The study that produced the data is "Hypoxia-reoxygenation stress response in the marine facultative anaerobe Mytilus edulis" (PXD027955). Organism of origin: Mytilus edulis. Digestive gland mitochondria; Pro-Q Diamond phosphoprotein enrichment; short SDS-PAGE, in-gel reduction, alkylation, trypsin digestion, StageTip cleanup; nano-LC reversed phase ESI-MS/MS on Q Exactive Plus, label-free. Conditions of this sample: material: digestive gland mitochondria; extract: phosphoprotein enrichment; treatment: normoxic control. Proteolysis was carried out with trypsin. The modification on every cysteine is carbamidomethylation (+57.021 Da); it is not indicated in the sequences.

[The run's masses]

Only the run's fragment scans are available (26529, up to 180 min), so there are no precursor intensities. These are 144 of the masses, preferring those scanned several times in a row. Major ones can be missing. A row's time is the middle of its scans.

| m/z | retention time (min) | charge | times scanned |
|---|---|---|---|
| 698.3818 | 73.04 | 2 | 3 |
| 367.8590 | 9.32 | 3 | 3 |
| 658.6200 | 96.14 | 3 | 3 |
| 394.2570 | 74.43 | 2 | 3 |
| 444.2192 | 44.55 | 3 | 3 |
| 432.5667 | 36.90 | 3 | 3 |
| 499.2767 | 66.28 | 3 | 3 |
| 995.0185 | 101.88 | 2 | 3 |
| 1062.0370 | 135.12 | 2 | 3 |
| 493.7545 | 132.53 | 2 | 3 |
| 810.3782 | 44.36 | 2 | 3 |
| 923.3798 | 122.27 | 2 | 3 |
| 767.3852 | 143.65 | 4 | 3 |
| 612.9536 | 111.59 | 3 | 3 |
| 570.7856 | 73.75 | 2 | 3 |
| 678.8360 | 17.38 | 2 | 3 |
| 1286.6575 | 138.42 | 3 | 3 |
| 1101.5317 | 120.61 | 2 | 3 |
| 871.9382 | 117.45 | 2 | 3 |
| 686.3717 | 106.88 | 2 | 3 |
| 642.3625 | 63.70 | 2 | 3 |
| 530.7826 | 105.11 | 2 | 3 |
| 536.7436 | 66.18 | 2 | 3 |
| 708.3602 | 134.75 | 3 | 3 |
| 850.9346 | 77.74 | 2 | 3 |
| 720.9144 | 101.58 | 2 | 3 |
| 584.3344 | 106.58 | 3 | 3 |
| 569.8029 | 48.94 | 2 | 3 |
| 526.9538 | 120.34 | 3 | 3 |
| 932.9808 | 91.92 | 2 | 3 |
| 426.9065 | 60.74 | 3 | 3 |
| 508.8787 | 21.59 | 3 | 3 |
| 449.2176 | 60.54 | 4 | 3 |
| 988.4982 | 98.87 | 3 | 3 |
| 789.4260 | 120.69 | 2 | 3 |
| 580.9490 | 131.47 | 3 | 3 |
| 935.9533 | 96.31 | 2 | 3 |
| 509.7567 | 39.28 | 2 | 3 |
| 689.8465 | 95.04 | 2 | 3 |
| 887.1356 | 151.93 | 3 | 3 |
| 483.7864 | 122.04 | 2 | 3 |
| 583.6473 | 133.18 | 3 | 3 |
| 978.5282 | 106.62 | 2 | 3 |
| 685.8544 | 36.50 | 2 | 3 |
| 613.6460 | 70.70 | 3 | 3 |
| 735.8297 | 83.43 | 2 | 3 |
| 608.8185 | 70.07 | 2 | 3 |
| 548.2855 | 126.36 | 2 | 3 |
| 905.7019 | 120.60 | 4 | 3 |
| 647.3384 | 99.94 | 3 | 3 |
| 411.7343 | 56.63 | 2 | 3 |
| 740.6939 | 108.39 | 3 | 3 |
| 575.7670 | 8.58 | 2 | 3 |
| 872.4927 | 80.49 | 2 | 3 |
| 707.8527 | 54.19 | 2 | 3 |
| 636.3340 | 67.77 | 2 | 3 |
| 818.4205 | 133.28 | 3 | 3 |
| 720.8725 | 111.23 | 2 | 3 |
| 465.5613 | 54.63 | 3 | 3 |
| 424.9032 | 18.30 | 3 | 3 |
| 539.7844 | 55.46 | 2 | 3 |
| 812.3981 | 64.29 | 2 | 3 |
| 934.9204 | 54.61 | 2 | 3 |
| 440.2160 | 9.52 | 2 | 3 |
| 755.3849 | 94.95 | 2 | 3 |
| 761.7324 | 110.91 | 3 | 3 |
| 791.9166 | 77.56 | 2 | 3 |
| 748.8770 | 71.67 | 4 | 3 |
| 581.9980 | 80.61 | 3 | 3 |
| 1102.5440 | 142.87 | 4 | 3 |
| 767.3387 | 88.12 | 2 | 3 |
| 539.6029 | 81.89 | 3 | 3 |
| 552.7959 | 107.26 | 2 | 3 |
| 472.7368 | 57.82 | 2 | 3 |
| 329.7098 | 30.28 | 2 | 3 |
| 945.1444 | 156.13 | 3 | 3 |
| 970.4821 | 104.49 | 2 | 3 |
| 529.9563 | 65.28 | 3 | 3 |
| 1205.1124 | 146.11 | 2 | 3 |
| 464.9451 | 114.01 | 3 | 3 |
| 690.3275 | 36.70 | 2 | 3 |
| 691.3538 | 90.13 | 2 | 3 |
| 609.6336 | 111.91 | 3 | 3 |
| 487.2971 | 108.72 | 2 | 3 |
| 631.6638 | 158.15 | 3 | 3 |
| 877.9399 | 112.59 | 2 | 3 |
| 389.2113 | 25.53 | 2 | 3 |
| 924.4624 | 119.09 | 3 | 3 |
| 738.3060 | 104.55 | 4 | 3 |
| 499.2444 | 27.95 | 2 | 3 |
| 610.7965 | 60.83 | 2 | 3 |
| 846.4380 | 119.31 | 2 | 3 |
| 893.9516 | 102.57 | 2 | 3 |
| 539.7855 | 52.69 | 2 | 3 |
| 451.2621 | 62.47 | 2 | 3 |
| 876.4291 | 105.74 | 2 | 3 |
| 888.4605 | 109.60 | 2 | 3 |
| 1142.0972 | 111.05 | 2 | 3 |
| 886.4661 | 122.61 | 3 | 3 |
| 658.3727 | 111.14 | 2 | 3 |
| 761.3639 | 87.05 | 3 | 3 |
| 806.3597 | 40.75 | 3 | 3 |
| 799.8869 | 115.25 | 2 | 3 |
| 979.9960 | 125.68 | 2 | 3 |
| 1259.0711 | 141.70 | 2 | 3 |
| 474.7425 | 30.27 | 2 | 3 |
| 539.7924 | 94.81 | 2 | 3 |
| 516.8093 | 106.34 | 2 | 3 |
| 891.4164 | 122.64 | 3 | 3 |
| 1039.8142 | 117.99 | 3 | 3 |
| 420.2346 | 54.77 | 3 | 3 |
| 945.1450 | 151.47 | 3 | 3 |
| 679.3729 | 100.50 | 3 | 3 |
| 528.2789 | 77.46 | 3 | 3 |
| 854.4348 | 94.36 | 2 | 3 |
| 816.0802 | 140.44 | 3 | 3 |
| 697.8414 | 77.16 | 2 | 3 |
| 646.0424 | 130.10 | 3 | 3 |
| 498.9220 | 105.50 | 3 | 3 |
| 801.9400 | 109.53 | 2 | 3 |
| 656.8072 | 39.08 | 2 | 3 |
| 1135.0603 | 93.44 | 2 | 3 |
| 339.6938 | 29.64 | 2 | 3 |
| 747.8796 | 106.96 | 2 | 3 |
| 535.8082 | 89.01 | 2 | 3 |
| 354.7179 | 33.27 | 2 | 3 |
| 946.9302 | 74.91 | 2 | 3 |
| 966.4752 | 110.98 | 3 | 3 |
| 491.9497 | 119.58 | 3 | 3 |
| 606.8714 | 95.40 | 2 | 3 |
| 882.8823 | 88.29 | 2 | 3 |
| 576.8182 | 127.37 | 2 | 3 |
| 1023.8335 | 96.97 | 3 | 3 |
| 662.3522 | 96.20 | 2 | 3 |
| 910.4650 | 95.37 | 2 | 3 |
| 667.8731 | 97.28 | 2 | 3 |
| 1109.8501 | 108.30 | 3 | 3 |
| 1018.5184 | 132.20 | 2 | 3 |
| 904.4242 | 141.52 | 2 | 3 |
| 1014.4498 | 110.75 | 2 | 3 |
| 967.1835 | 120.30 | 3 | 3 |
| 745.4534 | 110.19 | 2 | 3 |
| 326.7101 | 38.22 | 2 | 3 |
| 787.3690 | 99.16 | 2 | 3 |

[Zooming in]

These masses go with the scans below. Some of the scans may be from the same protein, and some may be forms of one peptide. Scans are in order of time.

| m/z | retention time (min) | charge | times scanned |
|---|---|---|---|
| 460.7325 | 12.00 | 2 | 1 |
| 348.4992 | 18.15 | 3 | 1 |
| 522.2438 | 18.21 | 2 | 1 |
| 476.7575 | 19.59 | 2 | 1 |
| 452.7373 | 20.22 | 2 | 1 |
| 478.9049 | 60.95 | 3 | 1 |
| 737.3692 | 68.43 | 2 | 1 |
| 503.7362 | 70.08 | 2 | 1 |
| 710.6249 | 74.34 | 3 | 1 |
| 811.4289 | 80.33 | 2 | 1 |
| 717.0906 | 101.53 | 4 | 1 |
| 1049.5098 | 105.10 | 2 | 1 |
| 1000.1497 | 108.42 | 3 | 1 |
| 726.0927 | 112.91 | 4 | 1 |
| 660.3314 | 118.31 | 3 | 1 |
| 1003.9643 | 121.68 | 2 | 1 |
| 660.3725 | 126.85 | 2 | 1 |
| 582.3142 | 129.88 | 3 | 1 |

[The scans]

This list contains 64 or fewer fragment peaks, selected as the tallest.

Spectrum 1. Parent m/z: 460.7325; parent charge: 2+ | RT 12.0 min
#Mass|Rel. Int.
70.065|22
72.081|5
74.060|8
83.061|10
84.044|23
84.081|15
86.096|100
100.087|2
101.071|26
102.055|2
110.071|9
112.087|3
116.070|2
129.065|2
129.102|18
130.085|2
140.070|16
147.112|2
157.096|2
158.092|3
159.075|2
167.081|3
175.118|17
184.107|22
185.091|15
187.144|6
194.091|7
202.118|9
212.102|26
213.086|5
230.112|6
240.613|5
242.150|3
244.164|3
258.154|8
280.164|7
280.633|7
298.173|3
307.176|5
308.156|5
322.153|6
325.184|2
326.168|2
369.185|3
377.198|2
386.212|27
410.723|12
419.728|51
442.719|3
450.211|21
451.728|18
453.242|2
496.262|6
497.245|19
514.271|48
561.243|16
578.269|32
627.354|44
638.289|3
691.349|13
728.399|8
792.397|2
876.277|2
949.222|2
Top hit: QTIQQM[Oxidation]R [very strong, 99%]
Protein: Glycogen [starch] synthase (MEDL_19582, A0A8S3RBC4)
Ion assignments: 74.060 immonium T, 84.044 immonium Q-17, 86.096 immonium L/I, 101.071 a1, 112.087 immonium R-17, 158.092 y1-17, 175.118 y1, 202.118 a2, 212.102 b2-18, 213.086 b2-17, 230.112 b2, 258.154 y2-64, 322.153 y2, 325.184 b3-18, 326.168 b3-17, 386.212 y3-64, 450.211 y3, 451.728 precursor-18^2, 453.242 b4-18, 514.271 y4-64, 561.243 y4-17, 578.269 y4, 627.354 y5-64, 691.349 y5, 728.399 y6-64, 792.397 y6

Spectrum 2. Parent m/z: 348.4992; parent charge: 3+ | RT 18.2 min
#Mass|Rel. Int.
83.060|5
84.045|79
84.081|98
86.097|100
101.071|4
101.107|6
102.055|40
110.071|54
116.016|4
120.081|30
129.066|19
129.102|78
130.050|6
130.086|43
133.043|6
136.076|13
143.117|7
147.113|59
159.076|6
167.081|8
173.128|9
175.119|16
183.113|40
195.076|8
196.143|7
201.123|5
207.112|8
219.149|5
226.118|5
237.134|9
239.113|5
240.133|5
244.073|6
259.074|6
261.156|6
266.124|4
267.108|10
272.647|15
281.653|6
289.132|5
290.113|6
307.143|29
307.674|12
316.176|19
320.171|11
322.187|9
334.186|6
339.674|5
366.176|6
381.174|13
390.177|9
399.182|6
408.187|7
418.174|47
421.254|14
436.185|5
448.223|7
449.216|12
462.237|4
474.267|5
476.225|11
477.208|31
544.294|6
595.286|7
Top hit: EVHELECK [very strong, 99%]
Protein: NAP1L1 (MEDL_5331, A0A8S3Q040)
Ion assignments: 84.045 immonium E-18, 84.081 immonium K-17, 86.097 immonium L/I, 101.107 immonium K, 102.055 a1, 110.071 immonium H, 129.102 y1-18, 130.086 y1-17, 133.043 immonium C(cam), 147.113 y1, 201.123 a2, 237.134 int. VH, 239.113 int. HE-28, 267.108 int. HE, 289.132 y2-18, 290.113 y2-17, 307.143 y2, 366.176 b3, 399.182 y6-18^2, 408.187 y6^2, 418.174 y3-18, 436.185 y3, 477.208 b4-18

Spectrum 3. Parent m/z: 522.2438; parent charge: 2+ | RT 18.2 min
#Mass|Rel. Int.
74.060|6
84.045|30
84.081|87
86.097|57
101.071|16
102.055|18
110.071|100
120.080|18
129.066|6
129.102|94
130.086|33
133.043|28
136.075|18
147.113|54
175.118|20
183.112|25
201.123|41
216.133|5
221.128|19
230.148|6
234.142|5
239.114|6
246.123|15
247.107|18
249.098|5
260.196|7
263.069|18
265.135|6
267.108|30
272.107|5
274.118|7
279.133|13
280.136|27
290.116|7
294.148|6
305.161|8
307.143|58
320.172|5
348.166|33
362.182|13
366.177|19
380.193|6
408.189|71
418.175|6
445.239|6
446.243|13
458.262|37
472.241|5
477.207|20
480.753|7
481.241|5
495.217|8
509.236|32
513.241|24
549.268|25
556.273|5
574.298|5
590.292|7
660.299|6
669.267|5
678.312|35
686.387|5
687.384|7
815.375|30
Same neutral mass as scan 2, in a different charge state and at about the same time. Recurring here: scan 2's b3, y1, y2 and y6^2.
Top hit: EVHELECK [very strong, 99%]
Protein: NAP1L1 (MEDL_5331, A0A8S3Q040)
Ion assignments: 84.045 immonium E-18, 84.081 immonium K-17, 86.097 immonium L/I, 102.055 a1, 110.071 immonium H, 129.102 y1-18, 130.086 y1-17, 133.043 immonium C(cam), 147.113 y1, 201.123 a2, 239.114 int. HE-28, 249.098 int. HE-18, 267.108 int. HE, 290.116 y2-17, 307.143 y2, 348.166 b3-18, 362.182 int. HEL-18, 366.177 b3, 380.193 int. HEL, 408.189 y6^2, 418.175 y3-18, 477.207 b4-18, 495.217 b4, 509.236 int. HELE, 513.241 precursor-18^2, 549.268 y4, 590.292 b5-18, 660.299 y5-18, 678.312 y5, 815.375 y6

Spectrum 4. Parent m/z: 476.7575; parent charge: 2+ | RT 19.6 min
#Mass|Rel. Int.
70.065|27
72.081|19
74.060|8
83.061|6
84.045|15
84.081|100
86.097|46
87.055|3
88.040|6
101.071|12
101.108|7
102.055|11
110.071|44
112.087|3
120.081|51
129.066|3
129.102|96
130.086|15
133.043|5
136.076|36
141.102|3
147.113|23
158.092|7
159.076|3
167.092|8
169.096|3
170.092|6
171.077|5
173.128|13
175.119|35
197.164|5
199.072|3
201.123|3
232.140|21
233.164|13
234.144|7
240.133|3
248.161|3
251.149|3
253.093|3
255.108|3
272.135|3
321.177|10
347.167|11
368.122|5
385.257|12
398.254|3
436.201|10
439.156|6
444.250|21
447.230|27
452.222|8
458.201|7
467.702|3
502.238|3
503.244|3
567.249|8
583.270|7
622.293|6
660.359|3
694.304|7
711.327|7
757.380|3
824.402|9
Top hit: KLQFDSSK [very strong, 99%]
Protein: NAP1L1 (MEDL_5331, A0A8S3Q040)
Ion assignments: 84.045 immonium Q-17, 84.081 immonium K-17, 86.097 immonium L/I, 88.040 immonium D, 101.071 immonium Q, 101.108 a1, 120.081 immonium F, 129.102 y1-18, 130.086 y1-17, 147.113 y1, 234.144 y2, 321.177 y3, 347.167 y6-18^2, 436.201 y4, 583.270 y5, 694.304 y6-17, 711.327 y6, 824.402 y7

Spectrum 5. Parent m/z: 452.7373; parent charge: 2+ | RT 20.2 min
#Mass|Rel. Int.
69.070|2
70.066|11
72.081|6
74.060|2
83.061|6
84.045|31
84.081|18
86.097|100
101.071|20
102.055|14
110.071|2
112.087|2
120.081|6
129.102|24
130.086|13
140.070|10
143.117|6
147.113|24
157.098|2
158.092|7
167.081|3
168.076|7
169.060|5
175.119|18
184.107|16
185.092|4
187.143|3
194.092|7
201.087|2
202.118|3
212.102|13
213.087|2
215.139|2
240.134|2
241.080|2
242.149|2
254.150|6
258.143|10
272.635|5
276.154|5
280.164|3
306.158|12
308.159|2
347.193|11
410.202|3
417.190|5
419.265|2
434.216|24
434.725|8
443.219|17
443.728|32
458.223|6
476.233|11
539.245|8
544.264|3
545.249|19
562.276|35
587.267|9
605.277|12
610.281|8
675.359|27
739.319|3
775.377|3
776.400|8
Relative to scan 1, this peptide measures about 15.99 Da lighter. Recurring here: that scan's y1. Shifted by that mass: scan 1's y2 to 306.158, y3 to 434.216, y4 to 562.276, y5 to 675.359, y6 to 776.400.
Top hit: QTIQQMR [very strong, 99%]
Protein: Glycogen [starch] synthase (MEDL_19582, A0A8S3RBC4)
Ion assignments: 74.060 immonium T, 84.045 immonium Q-17, 86.097 immonium L/I, 101.071 a1, 112.087 immonium R-17, 158.092 y1-17, 175.119 y1, 187.143 int. TI-28, 202.118 a2, 212.102 b2-18, 213.087 b2-17, 215.139 int. TI, 242.149 int. IQ, 306.158 y2, 417.190 y3-17, 434.216 y3, 443.728 precursor-18^2, 544.264 y4-18, 545.249 y4-17, 562.276 y4, 675.359 y5, 776.400 y6

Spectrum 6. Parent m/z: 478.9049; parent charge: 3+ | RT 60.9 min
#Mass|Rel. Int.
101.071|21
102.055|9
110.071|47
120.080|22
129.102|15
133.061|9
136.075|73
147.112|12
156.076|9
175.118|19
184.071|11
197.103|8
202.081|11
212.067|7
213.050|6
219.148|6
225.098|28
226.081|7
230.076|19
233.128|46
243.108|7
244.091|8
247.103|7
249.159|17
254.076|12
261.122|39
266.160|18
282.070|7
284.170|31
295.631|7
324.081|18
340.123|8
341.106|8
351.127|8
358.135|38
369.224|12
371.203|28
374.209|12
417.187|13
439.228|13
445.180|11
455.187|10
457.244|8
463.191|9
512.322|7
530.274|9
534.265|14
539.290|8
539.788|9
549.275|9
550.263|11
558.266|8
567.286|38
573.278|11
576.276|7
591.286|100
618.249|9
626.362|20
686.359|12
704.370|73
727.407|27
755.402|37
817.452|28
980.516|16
Top hit: NDQPYILGYSHK [very strong, 99%]
Protein: C1q domain-containing protein (MEDL_44965, A0A8S3TFF3)
Ion assignments: 101.071 immonium Q, 110.071 immonium H, 129.102 y1-18, 136.075 immonium Y, 147.112 y1, 197.103 int. SH-28, 202.081 a2, 212.067 b2-18, 213.050 b2-17, 225.098 int. SH, 230.076 b2, 233.128 int. PY-28, 244.091 int. DQ, 261.122 int. PY, 266.160 y2-18, 284.170 y2, 340.123 b3-18, 341.106 b3-17, 358.135 b3, 371.203 y3, 374.209 int. PYI, 445.180 int. GYSH, 455.187 b4, 534.265 y4, 539.290 y9^2, 539.788 y9^2 isotope, 573.278 y5-18, 591.286 y5, 618.249 b5, 686.359 y6-18, 704.370 y6, 817.452 y7, 980.516 y8

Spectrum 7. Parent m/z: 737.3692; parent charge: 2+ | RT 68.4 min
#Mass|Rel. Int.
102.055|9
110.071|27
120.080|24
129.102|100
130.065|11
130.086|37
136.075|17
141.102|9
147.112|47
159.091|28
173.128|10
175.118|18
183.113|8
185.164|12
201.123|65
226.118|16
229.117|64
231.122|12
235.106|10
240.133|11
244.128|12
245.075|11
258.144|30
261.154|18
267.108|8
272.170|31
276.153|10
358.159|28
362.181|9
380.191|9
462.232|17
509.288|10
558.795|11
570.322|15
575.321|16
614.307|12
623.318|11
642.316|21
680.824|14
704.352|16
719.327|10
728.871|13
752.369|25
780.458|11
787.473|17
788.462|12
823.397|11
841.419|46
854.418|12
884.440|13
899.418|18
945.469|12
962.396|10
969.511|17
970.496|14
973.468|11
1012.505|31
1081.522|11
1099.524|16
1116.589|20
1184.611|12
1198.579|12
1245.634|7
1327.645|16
Top hit: LDEFKHELWEK [very strong, 99%]
Protein: Glycogen [starch] synthase (MEDL_19582, A0A8S3RBC4)
Ion assignments: 102.055 immonium E, 110.071 immonium H, 120.080 immonium F, 129.102 y1-18, 130.086 y1-17, 147.112 y1, 159.091 immonium W, 201.123 a2, 229.117 b2, 245.075 int. DE, 258.144 y2-18, 267.108 int. HE, 276.153 y2, 358.159 b3, 362.181 int. HEL-18, 380.191 int. HEL, 462.232 y3, 558.795 y8^2, 575.321 y4, 614.307 y9-18^2, 623.318 y9^2, 680.824 y10^2, 704.352 y5, 728.871 precursor-17^2, 752.369 b6-18, 823.397 y6-18, 841.419 y6, 899.418 b7, 969.511 y7, 1012.505 b8, 1116.589 y8, 1198.579 b9, 1245.634 y9, 1327.645 b10

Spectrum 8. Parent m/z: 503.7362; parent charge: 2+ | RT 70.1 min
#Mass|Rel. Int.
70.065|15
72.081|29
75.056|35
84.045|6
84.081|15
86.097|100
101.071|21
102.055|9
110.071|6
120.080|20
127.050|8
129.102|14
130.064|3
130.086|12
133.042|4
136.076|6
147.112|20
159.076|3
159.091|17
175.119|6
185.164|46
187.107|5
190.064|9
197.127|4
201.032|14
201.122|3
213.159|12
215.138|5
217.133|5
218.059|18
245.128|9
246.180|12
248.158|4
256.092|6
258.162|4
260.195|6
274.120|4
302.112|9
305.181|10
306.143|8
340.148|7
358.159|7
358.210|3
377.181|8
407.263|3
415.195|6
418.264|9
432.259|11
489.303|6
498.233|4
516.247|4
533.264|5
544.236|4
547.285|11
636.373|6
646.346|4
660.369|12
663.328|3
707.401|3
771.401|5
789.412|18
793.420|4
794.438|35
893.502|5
Top hit: GCEIDWVK [very strong, 99%]
Protein: NAP1L1 (MEDL_5331, A0A8S3Q040)
Ion assignments: 72.081 immonium V, 84.045 immonium E-18, 84.081 immonium K-17, 86.097 immonium L/I, 102.055 immonium E, 129.102 y1-18, 130.086 y1-17, 133.042 immonium C(cam), 147.112 y1, 159.091 immonium W, 190.064 a2, 218.059 b2, 246.180 y2, 340.148 int. EID-18, 358.159 int. EID, 415.195 int. IDW, 432.259 y3, 544.236 int. EIDW, 547.285 y4, 660.369 y5, 771.401 y6-18, 789.412 y6

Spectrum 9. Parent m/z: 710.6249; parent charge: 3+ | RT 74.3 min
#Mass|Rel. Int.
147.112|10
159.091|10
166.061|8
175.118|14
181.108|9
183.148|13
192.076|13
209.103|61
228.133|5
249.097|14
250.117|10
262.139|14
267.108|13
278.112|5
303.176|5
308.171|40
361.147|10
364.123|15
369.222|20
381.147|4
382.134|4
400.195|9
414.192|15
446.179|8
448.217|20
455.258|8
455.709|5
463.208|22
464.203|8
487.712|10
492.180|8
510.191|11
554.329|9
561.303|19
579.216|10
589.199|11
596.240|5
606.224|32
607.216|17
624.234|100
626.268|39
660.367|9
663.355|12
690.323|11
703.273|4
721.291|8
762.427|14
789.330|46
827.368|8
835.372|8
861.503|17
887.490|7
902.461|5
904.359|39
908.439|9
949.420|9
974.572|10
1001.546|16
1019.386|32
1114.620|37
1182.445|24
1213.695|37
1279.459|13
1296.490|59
Top hit: EHDQNPINYDDYYCQR [very strong, 99%]
Protein: Uncharacterized protein (MEDL_48907, A0A8S3U132)
Ion assignments: 175.118 y1, 228.133 int. IN, 249.097 b2-18, 250.117 int. NY-28, 267.108 b2, 278.112 int. NY, 303.176 y2, 361.147 b6^2, 364.123 b3-18, 382.134 b3, 446.179 y3-17, 463.208 y3, 492.180 b4-18, 510.191 b4, 596.240 a5, 606.224 b5-18, 624.234 b5, 626.268 y4, 703.273 b6-18, 721.291 b6, 789.330 y5, 904.359 y6, 1019.386 y7, 1182.445 y8, 1279.459 y9-17, 1296.490 y9

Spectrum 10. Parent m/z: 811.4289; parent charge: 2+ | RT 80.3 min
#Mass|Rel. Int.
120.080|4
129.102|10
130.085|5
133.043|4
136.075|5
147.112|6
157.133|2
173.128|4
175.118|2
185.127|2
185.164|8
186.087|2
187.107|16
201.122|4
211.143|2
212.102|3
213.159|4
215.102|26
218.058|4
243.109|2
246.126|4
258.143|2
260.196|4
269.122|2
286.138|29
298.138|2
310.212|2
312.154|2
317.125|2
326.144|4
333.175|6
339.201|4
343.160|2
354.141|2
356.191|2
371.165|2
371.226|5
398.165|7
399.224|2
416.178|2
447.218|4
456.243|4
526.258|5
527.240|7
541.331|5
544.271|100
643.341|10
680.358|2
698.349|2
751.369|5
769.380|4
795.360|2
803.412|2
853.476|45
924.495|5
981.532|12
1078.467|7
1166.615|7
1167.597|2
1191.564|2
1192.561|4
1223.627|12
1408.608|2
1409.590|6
Top hit: DVALGGQGAPLVPNGEK [very strong, 99%]
Protein: AnmK (MEDL_815, A0A8S3PPN7)
Ion assignments: 129.102 y1-18, 130.085 y1-17, 147.112 y1, 157.133 int. AL-28, 185.127 int. AL, 185.164 int. LV-28, 186.087 int. GQ, 187.107 a2, 211.143 int. PL, 212.102 int. PN, 213.159 int. LV, 215.102 b2, 243.109 int. GGQ, 258.143 a3, 269.122 int. PNG, 286.138 b3, 310.212 int. PLV, 333.175 y3, 339.201 int. GAPL, 356.191 int. LGGQ, 371.226 a4, 398.165 int. PNGE, 399.224 b4, 447.218 y4, 456.243 b5, 526.258 y5-18, 527.240 y5-17, 544.271 y5, 643.341 y6, 698.349 b8, 751.369 b9-18, 769.380 b9, 853.476 y8, 981.532 y10, 1166.615 y12, 1223.627 y13

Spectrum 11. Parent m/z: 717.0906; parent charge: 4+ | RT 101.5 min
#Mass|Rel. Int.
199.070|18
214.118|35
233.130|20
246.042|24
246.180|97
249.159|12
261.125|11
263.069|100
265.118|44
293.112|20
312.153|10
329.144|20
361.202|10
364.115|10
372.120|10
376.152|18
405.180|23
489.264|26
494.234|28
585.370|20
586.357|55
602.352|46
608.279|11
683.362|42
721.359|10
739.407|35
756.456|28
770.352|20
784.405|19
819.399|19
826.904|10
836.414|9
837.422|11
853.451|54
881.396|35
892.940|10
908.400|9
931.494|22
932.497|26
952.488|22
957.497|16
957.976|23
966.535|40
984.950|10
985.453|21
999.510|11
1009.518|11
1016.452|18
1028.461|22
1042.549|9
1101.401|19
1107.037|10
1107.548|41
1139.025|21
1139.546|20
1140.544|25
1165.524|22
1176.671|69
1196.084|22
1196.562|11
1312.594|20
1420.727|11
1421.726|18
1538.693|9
Top hit: NVDM[Oxidation]LSEM[Oxidation]IQDHDEPILNHLQDVK [very strong, 99%]
Protein: NAP1L1 (MEDL_5331, A0A8S3Q040)
Ion assignments: 214.118 b2, 246.180 y2, 329.144 b3, 361.202 y3, 364.115 int. SEM[Oxidation], 376.152 int. DM[Oxidation]L, 489.264 y4, 494.234 int. IQDH, 602.352 y5, 739.407 y6, 836.414 y7-17, 853.451 y7, 957.497 y16^2, 966.535 y8, 1176.671 y10, 1420.727 y12, 1421.726 y12 isotope

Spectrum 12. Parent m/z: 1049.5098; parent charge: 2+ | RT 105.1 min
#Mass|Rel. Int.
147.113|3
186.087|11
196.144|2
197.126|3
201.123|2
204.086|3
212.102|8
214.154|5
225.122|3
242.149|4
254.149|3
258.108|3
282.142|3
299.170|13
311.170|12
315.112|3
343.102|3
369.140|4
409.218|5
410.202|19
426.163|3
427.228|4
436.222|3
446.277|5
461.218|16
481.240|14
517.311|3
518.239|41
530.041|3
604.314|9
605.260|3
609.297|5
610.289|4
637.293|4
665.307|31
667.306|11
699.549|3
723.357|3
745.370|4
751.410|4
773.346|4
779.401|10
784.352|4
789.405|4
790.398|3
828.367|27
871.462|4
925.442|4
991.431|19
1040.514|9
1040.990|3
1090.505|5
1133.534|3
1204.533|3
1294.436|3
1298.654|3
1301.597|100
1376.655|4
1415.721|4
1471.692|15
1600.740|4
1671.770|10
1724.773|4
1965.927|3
Top hit: QLGQAEGIPNVYYFGPCGK [very strong, 99%]
Protein: non-specific serine/threonine protein kinase (MEDL_5846, A0A8S3Q2D1)
Ion assignments: 147.113 y1, 186.087 int. GQ, 212.102 int. PN, 214.154 a2, 225.122 b2-17, 242.149 b2, 258.108 int. AEG, 282.142 b3-17, 299.170 b3, 311.170 int. PNV, 315.112 int. GPC, 409.218 b4-18, 410.202 b4-17, 427.228 b4, 461.218 y4, 481.240 b5-17, 518.239 y5, 609.297 b6-18, 610.289 b6-17, 637.293 int. PNVYY, 665.307 y6, 667.306 b7-17, 779.401 b8-18, 828.367 y7, 991.431 y8, 1040.514 precursor-18^2, 1040.990 precursor-17^2, 1090.505 y9, 1204.533 y10, 1301.597 y11, 1471.692 y13, 1600.740 y14, 1671.770 y15

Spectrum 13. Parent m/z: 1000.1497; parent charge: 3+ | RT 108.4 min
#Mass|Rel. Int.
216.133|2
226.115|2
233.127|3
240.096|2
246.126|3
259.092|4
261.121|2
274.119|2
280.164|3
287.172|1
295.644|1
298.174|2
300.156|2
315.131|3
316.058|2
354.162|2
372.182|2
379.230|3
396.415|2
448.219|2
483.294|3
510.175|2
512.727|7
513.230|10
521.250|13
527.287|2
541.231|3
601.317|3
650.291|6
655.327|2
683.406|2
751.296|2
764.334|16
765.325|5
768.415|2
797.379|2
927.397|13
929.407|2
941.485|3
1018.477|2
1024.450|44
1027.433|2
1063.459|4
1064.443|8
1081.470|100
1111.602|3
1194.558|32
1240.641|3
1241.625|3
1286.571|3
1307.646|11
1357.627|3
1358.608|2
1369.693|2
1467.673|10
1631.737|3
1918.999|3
Top hit: SKAPVTVEELGEQYCLLGPYNESCVR [very strong, 99%]
Protein: Glycogen [starch] synthase (MEDL_19582, A0A8S3RBC4)
Ion assignments: 216.133 b2, 233.127 int. PY-28, 259.092 int. EE, 261.121 int. PY, 280.164 int. PVT-18, 287.172 b3, 298.174 int. PVT, 300.156 int. ELG, 315.131 int. GEQ, 483.294 b5, 512.727 y8^2, 521.250 y4, 541.231 y9^2, 650.291 y5, 655.327 int. PVTVEE, 683.406 b7, 764.334 y6, 927.397 y7, 941.485 b9, 1024.450 y8, 1063.459 y9-18, 1064.443 y9-17, 1081.470 y9, 1111.602 b11, 1194.558 y10, 1240.641 b12, 1307.646 y11, 1467.673 y12

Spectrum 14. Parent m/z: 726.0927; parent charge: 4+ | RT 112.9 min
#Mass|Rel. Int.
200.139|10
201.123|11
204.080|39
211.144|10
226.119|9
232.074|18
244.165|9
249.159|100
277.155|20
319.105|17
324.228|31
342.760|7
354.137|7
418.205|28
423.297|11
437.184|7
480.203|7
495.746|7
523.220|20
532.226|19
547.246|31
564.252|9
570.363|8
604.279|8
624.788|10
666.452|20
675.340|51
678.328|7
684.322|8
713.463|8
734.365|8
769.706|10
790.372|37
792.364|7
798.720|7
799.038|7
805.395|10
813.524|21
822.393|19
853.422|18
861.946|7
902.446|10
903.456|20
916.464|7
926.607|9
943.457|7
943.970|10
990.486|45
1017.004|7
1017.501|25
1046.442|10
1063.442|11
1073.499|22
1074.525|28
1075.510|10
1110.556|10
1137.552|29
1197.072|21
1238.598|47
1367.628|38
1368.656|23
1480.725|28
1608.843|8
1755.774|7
Top hit: YLCASSADFYNKLETFSLDKEAGDR at M+1 [very strong, 99%]
Protein: Glycogen [starch] synthase (MEDL_19582, A0A8S3RBC4)
Ion assignments: 201.123 int. SL, 204.080 int. CA-28, 232.074 int. CA, 249.159 a2, 277.155 b2, 319.105 int. CAS, 418.205 y4, 437.184 b3, 495.746 y9^2, 547.246 y5, 675.340 y6, 678.328 y17^3, 684.322 y12^2, 790.372 y7, 853.422 y15-17^2, 861.946 y15^2, 903.456 y8, 943.457 y16^2, 990.486 y9, 1017.004 y17^2, 1017.501 y17^2 isotope, 1074.525 y18^2, 1137.552 y10, 1197.072 y21^2, 1238.598 y11, 1367.628 y12, 1480.725 y13, 1608.843 y14

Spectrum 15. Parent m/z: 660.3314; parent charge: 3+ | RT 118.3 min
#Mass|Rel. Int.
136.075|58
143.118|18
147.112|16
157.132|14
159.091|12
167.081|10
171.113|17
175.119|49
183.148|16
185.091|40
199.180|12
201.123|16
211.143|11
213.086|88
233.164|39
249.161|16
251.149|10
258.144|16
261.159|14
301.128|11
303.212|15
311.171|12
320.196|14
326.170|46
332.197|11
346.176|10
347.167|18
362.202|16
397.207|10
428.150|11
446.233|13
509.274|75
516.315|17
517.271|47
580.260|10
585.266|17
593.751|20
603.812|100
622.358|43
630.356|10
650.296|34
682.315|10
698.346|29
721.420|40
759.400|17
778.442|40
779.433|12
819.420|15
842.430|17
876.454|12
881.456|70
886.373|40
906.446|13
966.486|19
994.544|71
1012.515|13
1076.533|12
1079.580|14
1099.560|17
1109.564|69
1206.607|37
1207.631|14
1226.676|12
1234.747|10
Top hit: GLAADSSTISAVM[Oxidation]ELAVGDR [strong, 90%]
Protein: C1q domain-containing protein (MEDL_44965, A0A8S3TFF3)
Ion assignments: 143.118 a2, 171.113 b2, 175.119 y1, 347.167 y3, 446.233 y4, 517.271 y5, 630.356 y6, 759.400 y7, 1076.533 y10
Likely also present: IPDLCVIFNTK [z=2] - 147.112 y1, 211.143 b2, 326.170 b3, 362.202 y3, 509.274 y4, 622.358 y5, 721.420 y6, 881.456 y7, 994.544 y8, 1109.564 y9

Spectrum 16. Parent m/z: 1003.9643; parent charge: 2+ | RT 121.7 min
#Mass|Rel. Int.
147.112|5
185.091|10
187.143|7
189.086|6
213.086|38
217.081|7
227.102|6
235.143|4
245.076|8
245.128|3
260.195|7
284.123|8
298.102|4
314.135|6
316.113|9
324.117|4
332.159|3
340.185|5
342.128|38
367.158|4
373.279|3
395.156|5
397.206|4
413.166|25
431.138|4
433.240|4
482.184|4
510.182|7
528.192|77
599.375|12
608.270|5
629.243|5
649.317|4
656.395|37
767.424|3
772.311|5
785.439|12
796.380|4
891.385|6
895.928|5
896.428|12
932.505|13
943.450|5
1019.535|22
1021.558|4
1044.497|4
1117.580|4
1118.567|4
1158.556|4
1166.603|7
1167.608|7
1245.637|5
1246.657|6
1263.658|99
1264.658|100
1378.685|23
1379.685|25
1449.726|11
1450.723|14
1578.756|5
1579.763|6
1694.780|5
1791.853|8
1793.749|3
Top hit: SEPDEADPFSFEGPEIIK [very strong, 99%]
Protein: NAP1L1 (MEDL_5331, A0A8S3Q040)
Ion assignments: 147.112 y1, 189.086 a2, 217.081 b2, 260.195 y2, 284.123 int. ADP, 298.102 int. DEA-18, 314.135 b3, 316.113 int. DEA, 324.117 int. EPD-18, 332.159 int. PFS, 340.185 int. PEI, 342.128 int. EPD, 373.279 y3, 397.206 int. GPEI, 413.166 int. PDEA, 431.138 int. DEAD, 528.192 int. PDEAD, 599.375 y5, 608.270 int. PFSFE, 629.243 b6, 656.395 y6, 767.424 y7-18, 785.439 y7, 895.928 y16^2, 896.428 y16^2 isotope, 932.505 y8, 1019.535 y9, 1166.603 y10, 1167.608 y10 isotope, 1245.637 y11-18, 1263.658 y11, 1264.658 y11 isotope, 1378.685 y12, 1379.685 y12 isotope, 1449.726 y13, 1450.723 y13 isotope, 1578.756 y14, 1579.763 y14 isotope

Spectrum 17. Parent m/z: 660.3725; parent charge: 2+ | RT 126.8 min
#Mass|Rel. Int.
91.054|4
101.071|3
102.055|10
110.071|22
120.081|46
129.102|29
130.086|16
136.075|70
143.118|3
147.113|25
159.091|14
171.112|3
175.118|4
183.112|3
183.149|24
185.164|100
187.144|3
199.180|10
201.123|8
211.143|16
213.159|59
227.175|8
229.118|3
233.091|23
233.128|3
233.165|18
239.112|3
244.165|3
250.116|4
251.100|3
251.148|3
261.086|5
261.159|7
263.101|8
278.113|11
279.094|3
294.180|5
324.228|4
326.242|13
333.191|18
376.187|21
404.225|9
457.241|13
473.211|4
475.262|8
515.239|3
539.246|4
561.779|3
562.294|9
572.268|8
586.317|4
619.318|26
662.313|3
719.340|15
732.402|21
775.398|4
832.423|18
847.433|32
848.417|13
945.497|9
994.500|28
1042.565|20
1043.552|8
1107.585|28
Top hit: VILFDIGSAAWK [very strong, 99%]
Protein: Glycogen [starch] synthase (MEDL_19582, A0A8S3RBC4)
Ion assignments: 120.081 immonium F, 129.102 y1-18, 130.086 y1-17, 143.118 int. IG-28, 147.113 y1, 159.091 immonium W, 171.112 int. IG, 185.164 a2, 199.180 int. IL-28, 201.123 int. DI-28, 213.159 b2, 227.175 int. IL, 229.118 int. DI, 233.165 int. LF-28, 261.159 int. LF, 263.101 int. FD, 326.242 b3, 333.191 y2, 376.187 int. LFD, 404.225 y3, 475.262 y4, 562.294 y5, 619.318 y6, 732.402 y7, 847.433 y8, 994.500 y9, 1107.585 y10

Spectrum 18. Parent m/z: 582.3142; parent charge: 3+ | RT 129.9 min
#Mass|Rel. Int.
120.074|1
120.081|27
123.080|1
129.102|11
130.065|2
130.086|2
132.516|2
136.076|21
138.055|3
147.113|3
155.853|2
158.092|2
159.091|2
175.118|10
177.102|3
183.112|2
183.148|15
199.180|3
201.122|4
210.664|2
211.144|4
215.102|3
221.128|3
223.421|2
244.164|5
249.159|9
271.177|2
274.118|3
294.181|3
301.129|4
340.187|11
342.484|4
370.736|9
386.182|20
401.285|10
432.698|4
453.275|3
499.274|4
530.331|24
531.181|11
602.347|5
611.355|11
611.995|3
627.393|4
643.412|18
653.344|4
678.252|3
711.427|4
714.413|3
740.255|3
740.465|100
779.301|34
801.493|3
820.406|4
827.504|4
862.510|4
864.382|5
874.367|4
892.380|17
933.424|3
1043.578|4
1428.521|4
Top hit: TFHYDDIIPIEILR [very strong, 99%]
Protein: EEF2KMT (MEDL_50389, A0A8S3U2W7)
Ion assignments: 120.081 immonium F, 136.076 immonium Y, 158.092 y1-17, 175.118 y1, 183.148 int. IP-28, 211.144 int. IP, 221.128 a2, 271.177 y2-17, 301.129 int. HY, 340.187 int. PIE, 370.736 y6^2, 386.182 b3, 401.285 y3, 530.331 y4, 531.181 int. HYDD, 643.412 y5, 740.465 y6, 779.301 b6, 864.382 a7, 874.367 b7-18, 892.380 b7

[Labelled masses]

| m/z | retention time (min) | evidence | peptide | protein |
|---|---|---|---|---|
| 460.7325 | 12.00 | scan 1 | QTIQQM[Oxidation]R | Glycogen [starch] synthase (A0A8S3RBC4) |
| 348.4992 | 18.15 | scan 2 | EVHELECK | NAP1L1 (A0A8S3Q040) |
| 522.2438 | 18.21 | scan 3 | EVHELECK | NAP1L1 (A0A8S3Q040) |
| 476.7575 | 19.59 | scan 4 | KLQFDSSK | NAP1L1 (A0A8S3Q040) |
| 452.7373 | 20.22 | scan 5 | QTIQQMR | Glycogen [starch] synthase (A0A8S3RBC4) |
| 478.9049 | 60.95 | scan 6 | NDQPYILGYSHK | C1q domain-containing protein (A0A8S3TFF3) |
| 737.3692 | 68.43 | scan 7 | LDEFKHELWEK | Glycogen [starch] synthase (A0A8S3RBC4) |
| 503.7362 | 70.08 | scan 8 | GCEIDWVK | NAP1L1 (A0A8S3Q040) |
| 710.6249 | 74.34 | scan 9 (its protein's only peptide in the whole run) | EHDQNPINYDDYYCQR | Uncharacterized protein (A0A8S3U132) (rests on one peptide) |
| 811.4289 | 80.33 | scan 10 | DVALGGQGAPLVPNGEK | AnmK (A0A8S3PPN7) |
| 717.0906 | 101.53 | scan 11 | NVDM[Oxidation]LSEM[Oxidation]IQDHDEPILNHLQDVK | NAP1L1 (A0A8S3Q040) |
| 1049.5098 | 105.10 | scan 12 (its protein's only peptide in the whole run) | QLGQAEGIPNVYYFGPCGK | non-specific serine/threonine protein kinase (A0A8S3Q2D1) (rests on one peptide) |
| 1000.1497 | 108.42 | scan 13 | SKAPVTVEELGEQYCLLGPYNESCVR | Glycogen [starch] synthase (A0A8S3RBC4) |
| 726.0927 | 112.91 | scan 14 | YLCASSADFYNKLETFSLDKEAGDR at M+1 | Glycogen [starch] synthase (A0A8S3RBC4) |
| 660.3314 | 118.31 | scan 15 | GLAADSSTISAVM[Oxidation]ELAVGDR | C1q domain-containing protein (A0A8S3TFF3) |
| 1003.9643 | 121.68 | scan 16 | SEPDEADPFSFEGPEIIK | NAP1L1 (A0A8S3Q040) |
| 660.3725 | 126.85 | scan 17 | VILFDIGSAAWK | Glycogen [starch] synthase (A0A8S3RBC4) |
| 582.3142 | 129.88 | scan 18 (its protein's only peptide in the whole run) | TFHYDDIIPIEILR | EEF2KMT (A0A8S3U2W7) (rests on one peptide) |

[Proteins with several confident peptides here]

- Scans 1, 5, 7, 13, 14 and 17: 5 peptides of Glycogen [starch] synthase (MEDL_19582, A0A8S3RBC4). These scans cover residues 18-43, 58-64, 83-105 and 183-207 of its 652 residues.
- Scans 2, 3, 4, 8, 11 and 16: 5 peptides of NAP1L1 (MEDL_5331, A0A8S3Q040). These scans cover residues 84-91, 99-106, 194-217, 253-270 and 273-280 of its 406 residues.
- Scans 6 and 15: 2 peptides of C1q domain-containing protein (MEDL_44965, A0A8S3TFF3). These scans cover residues 116-147 of its 176 residues.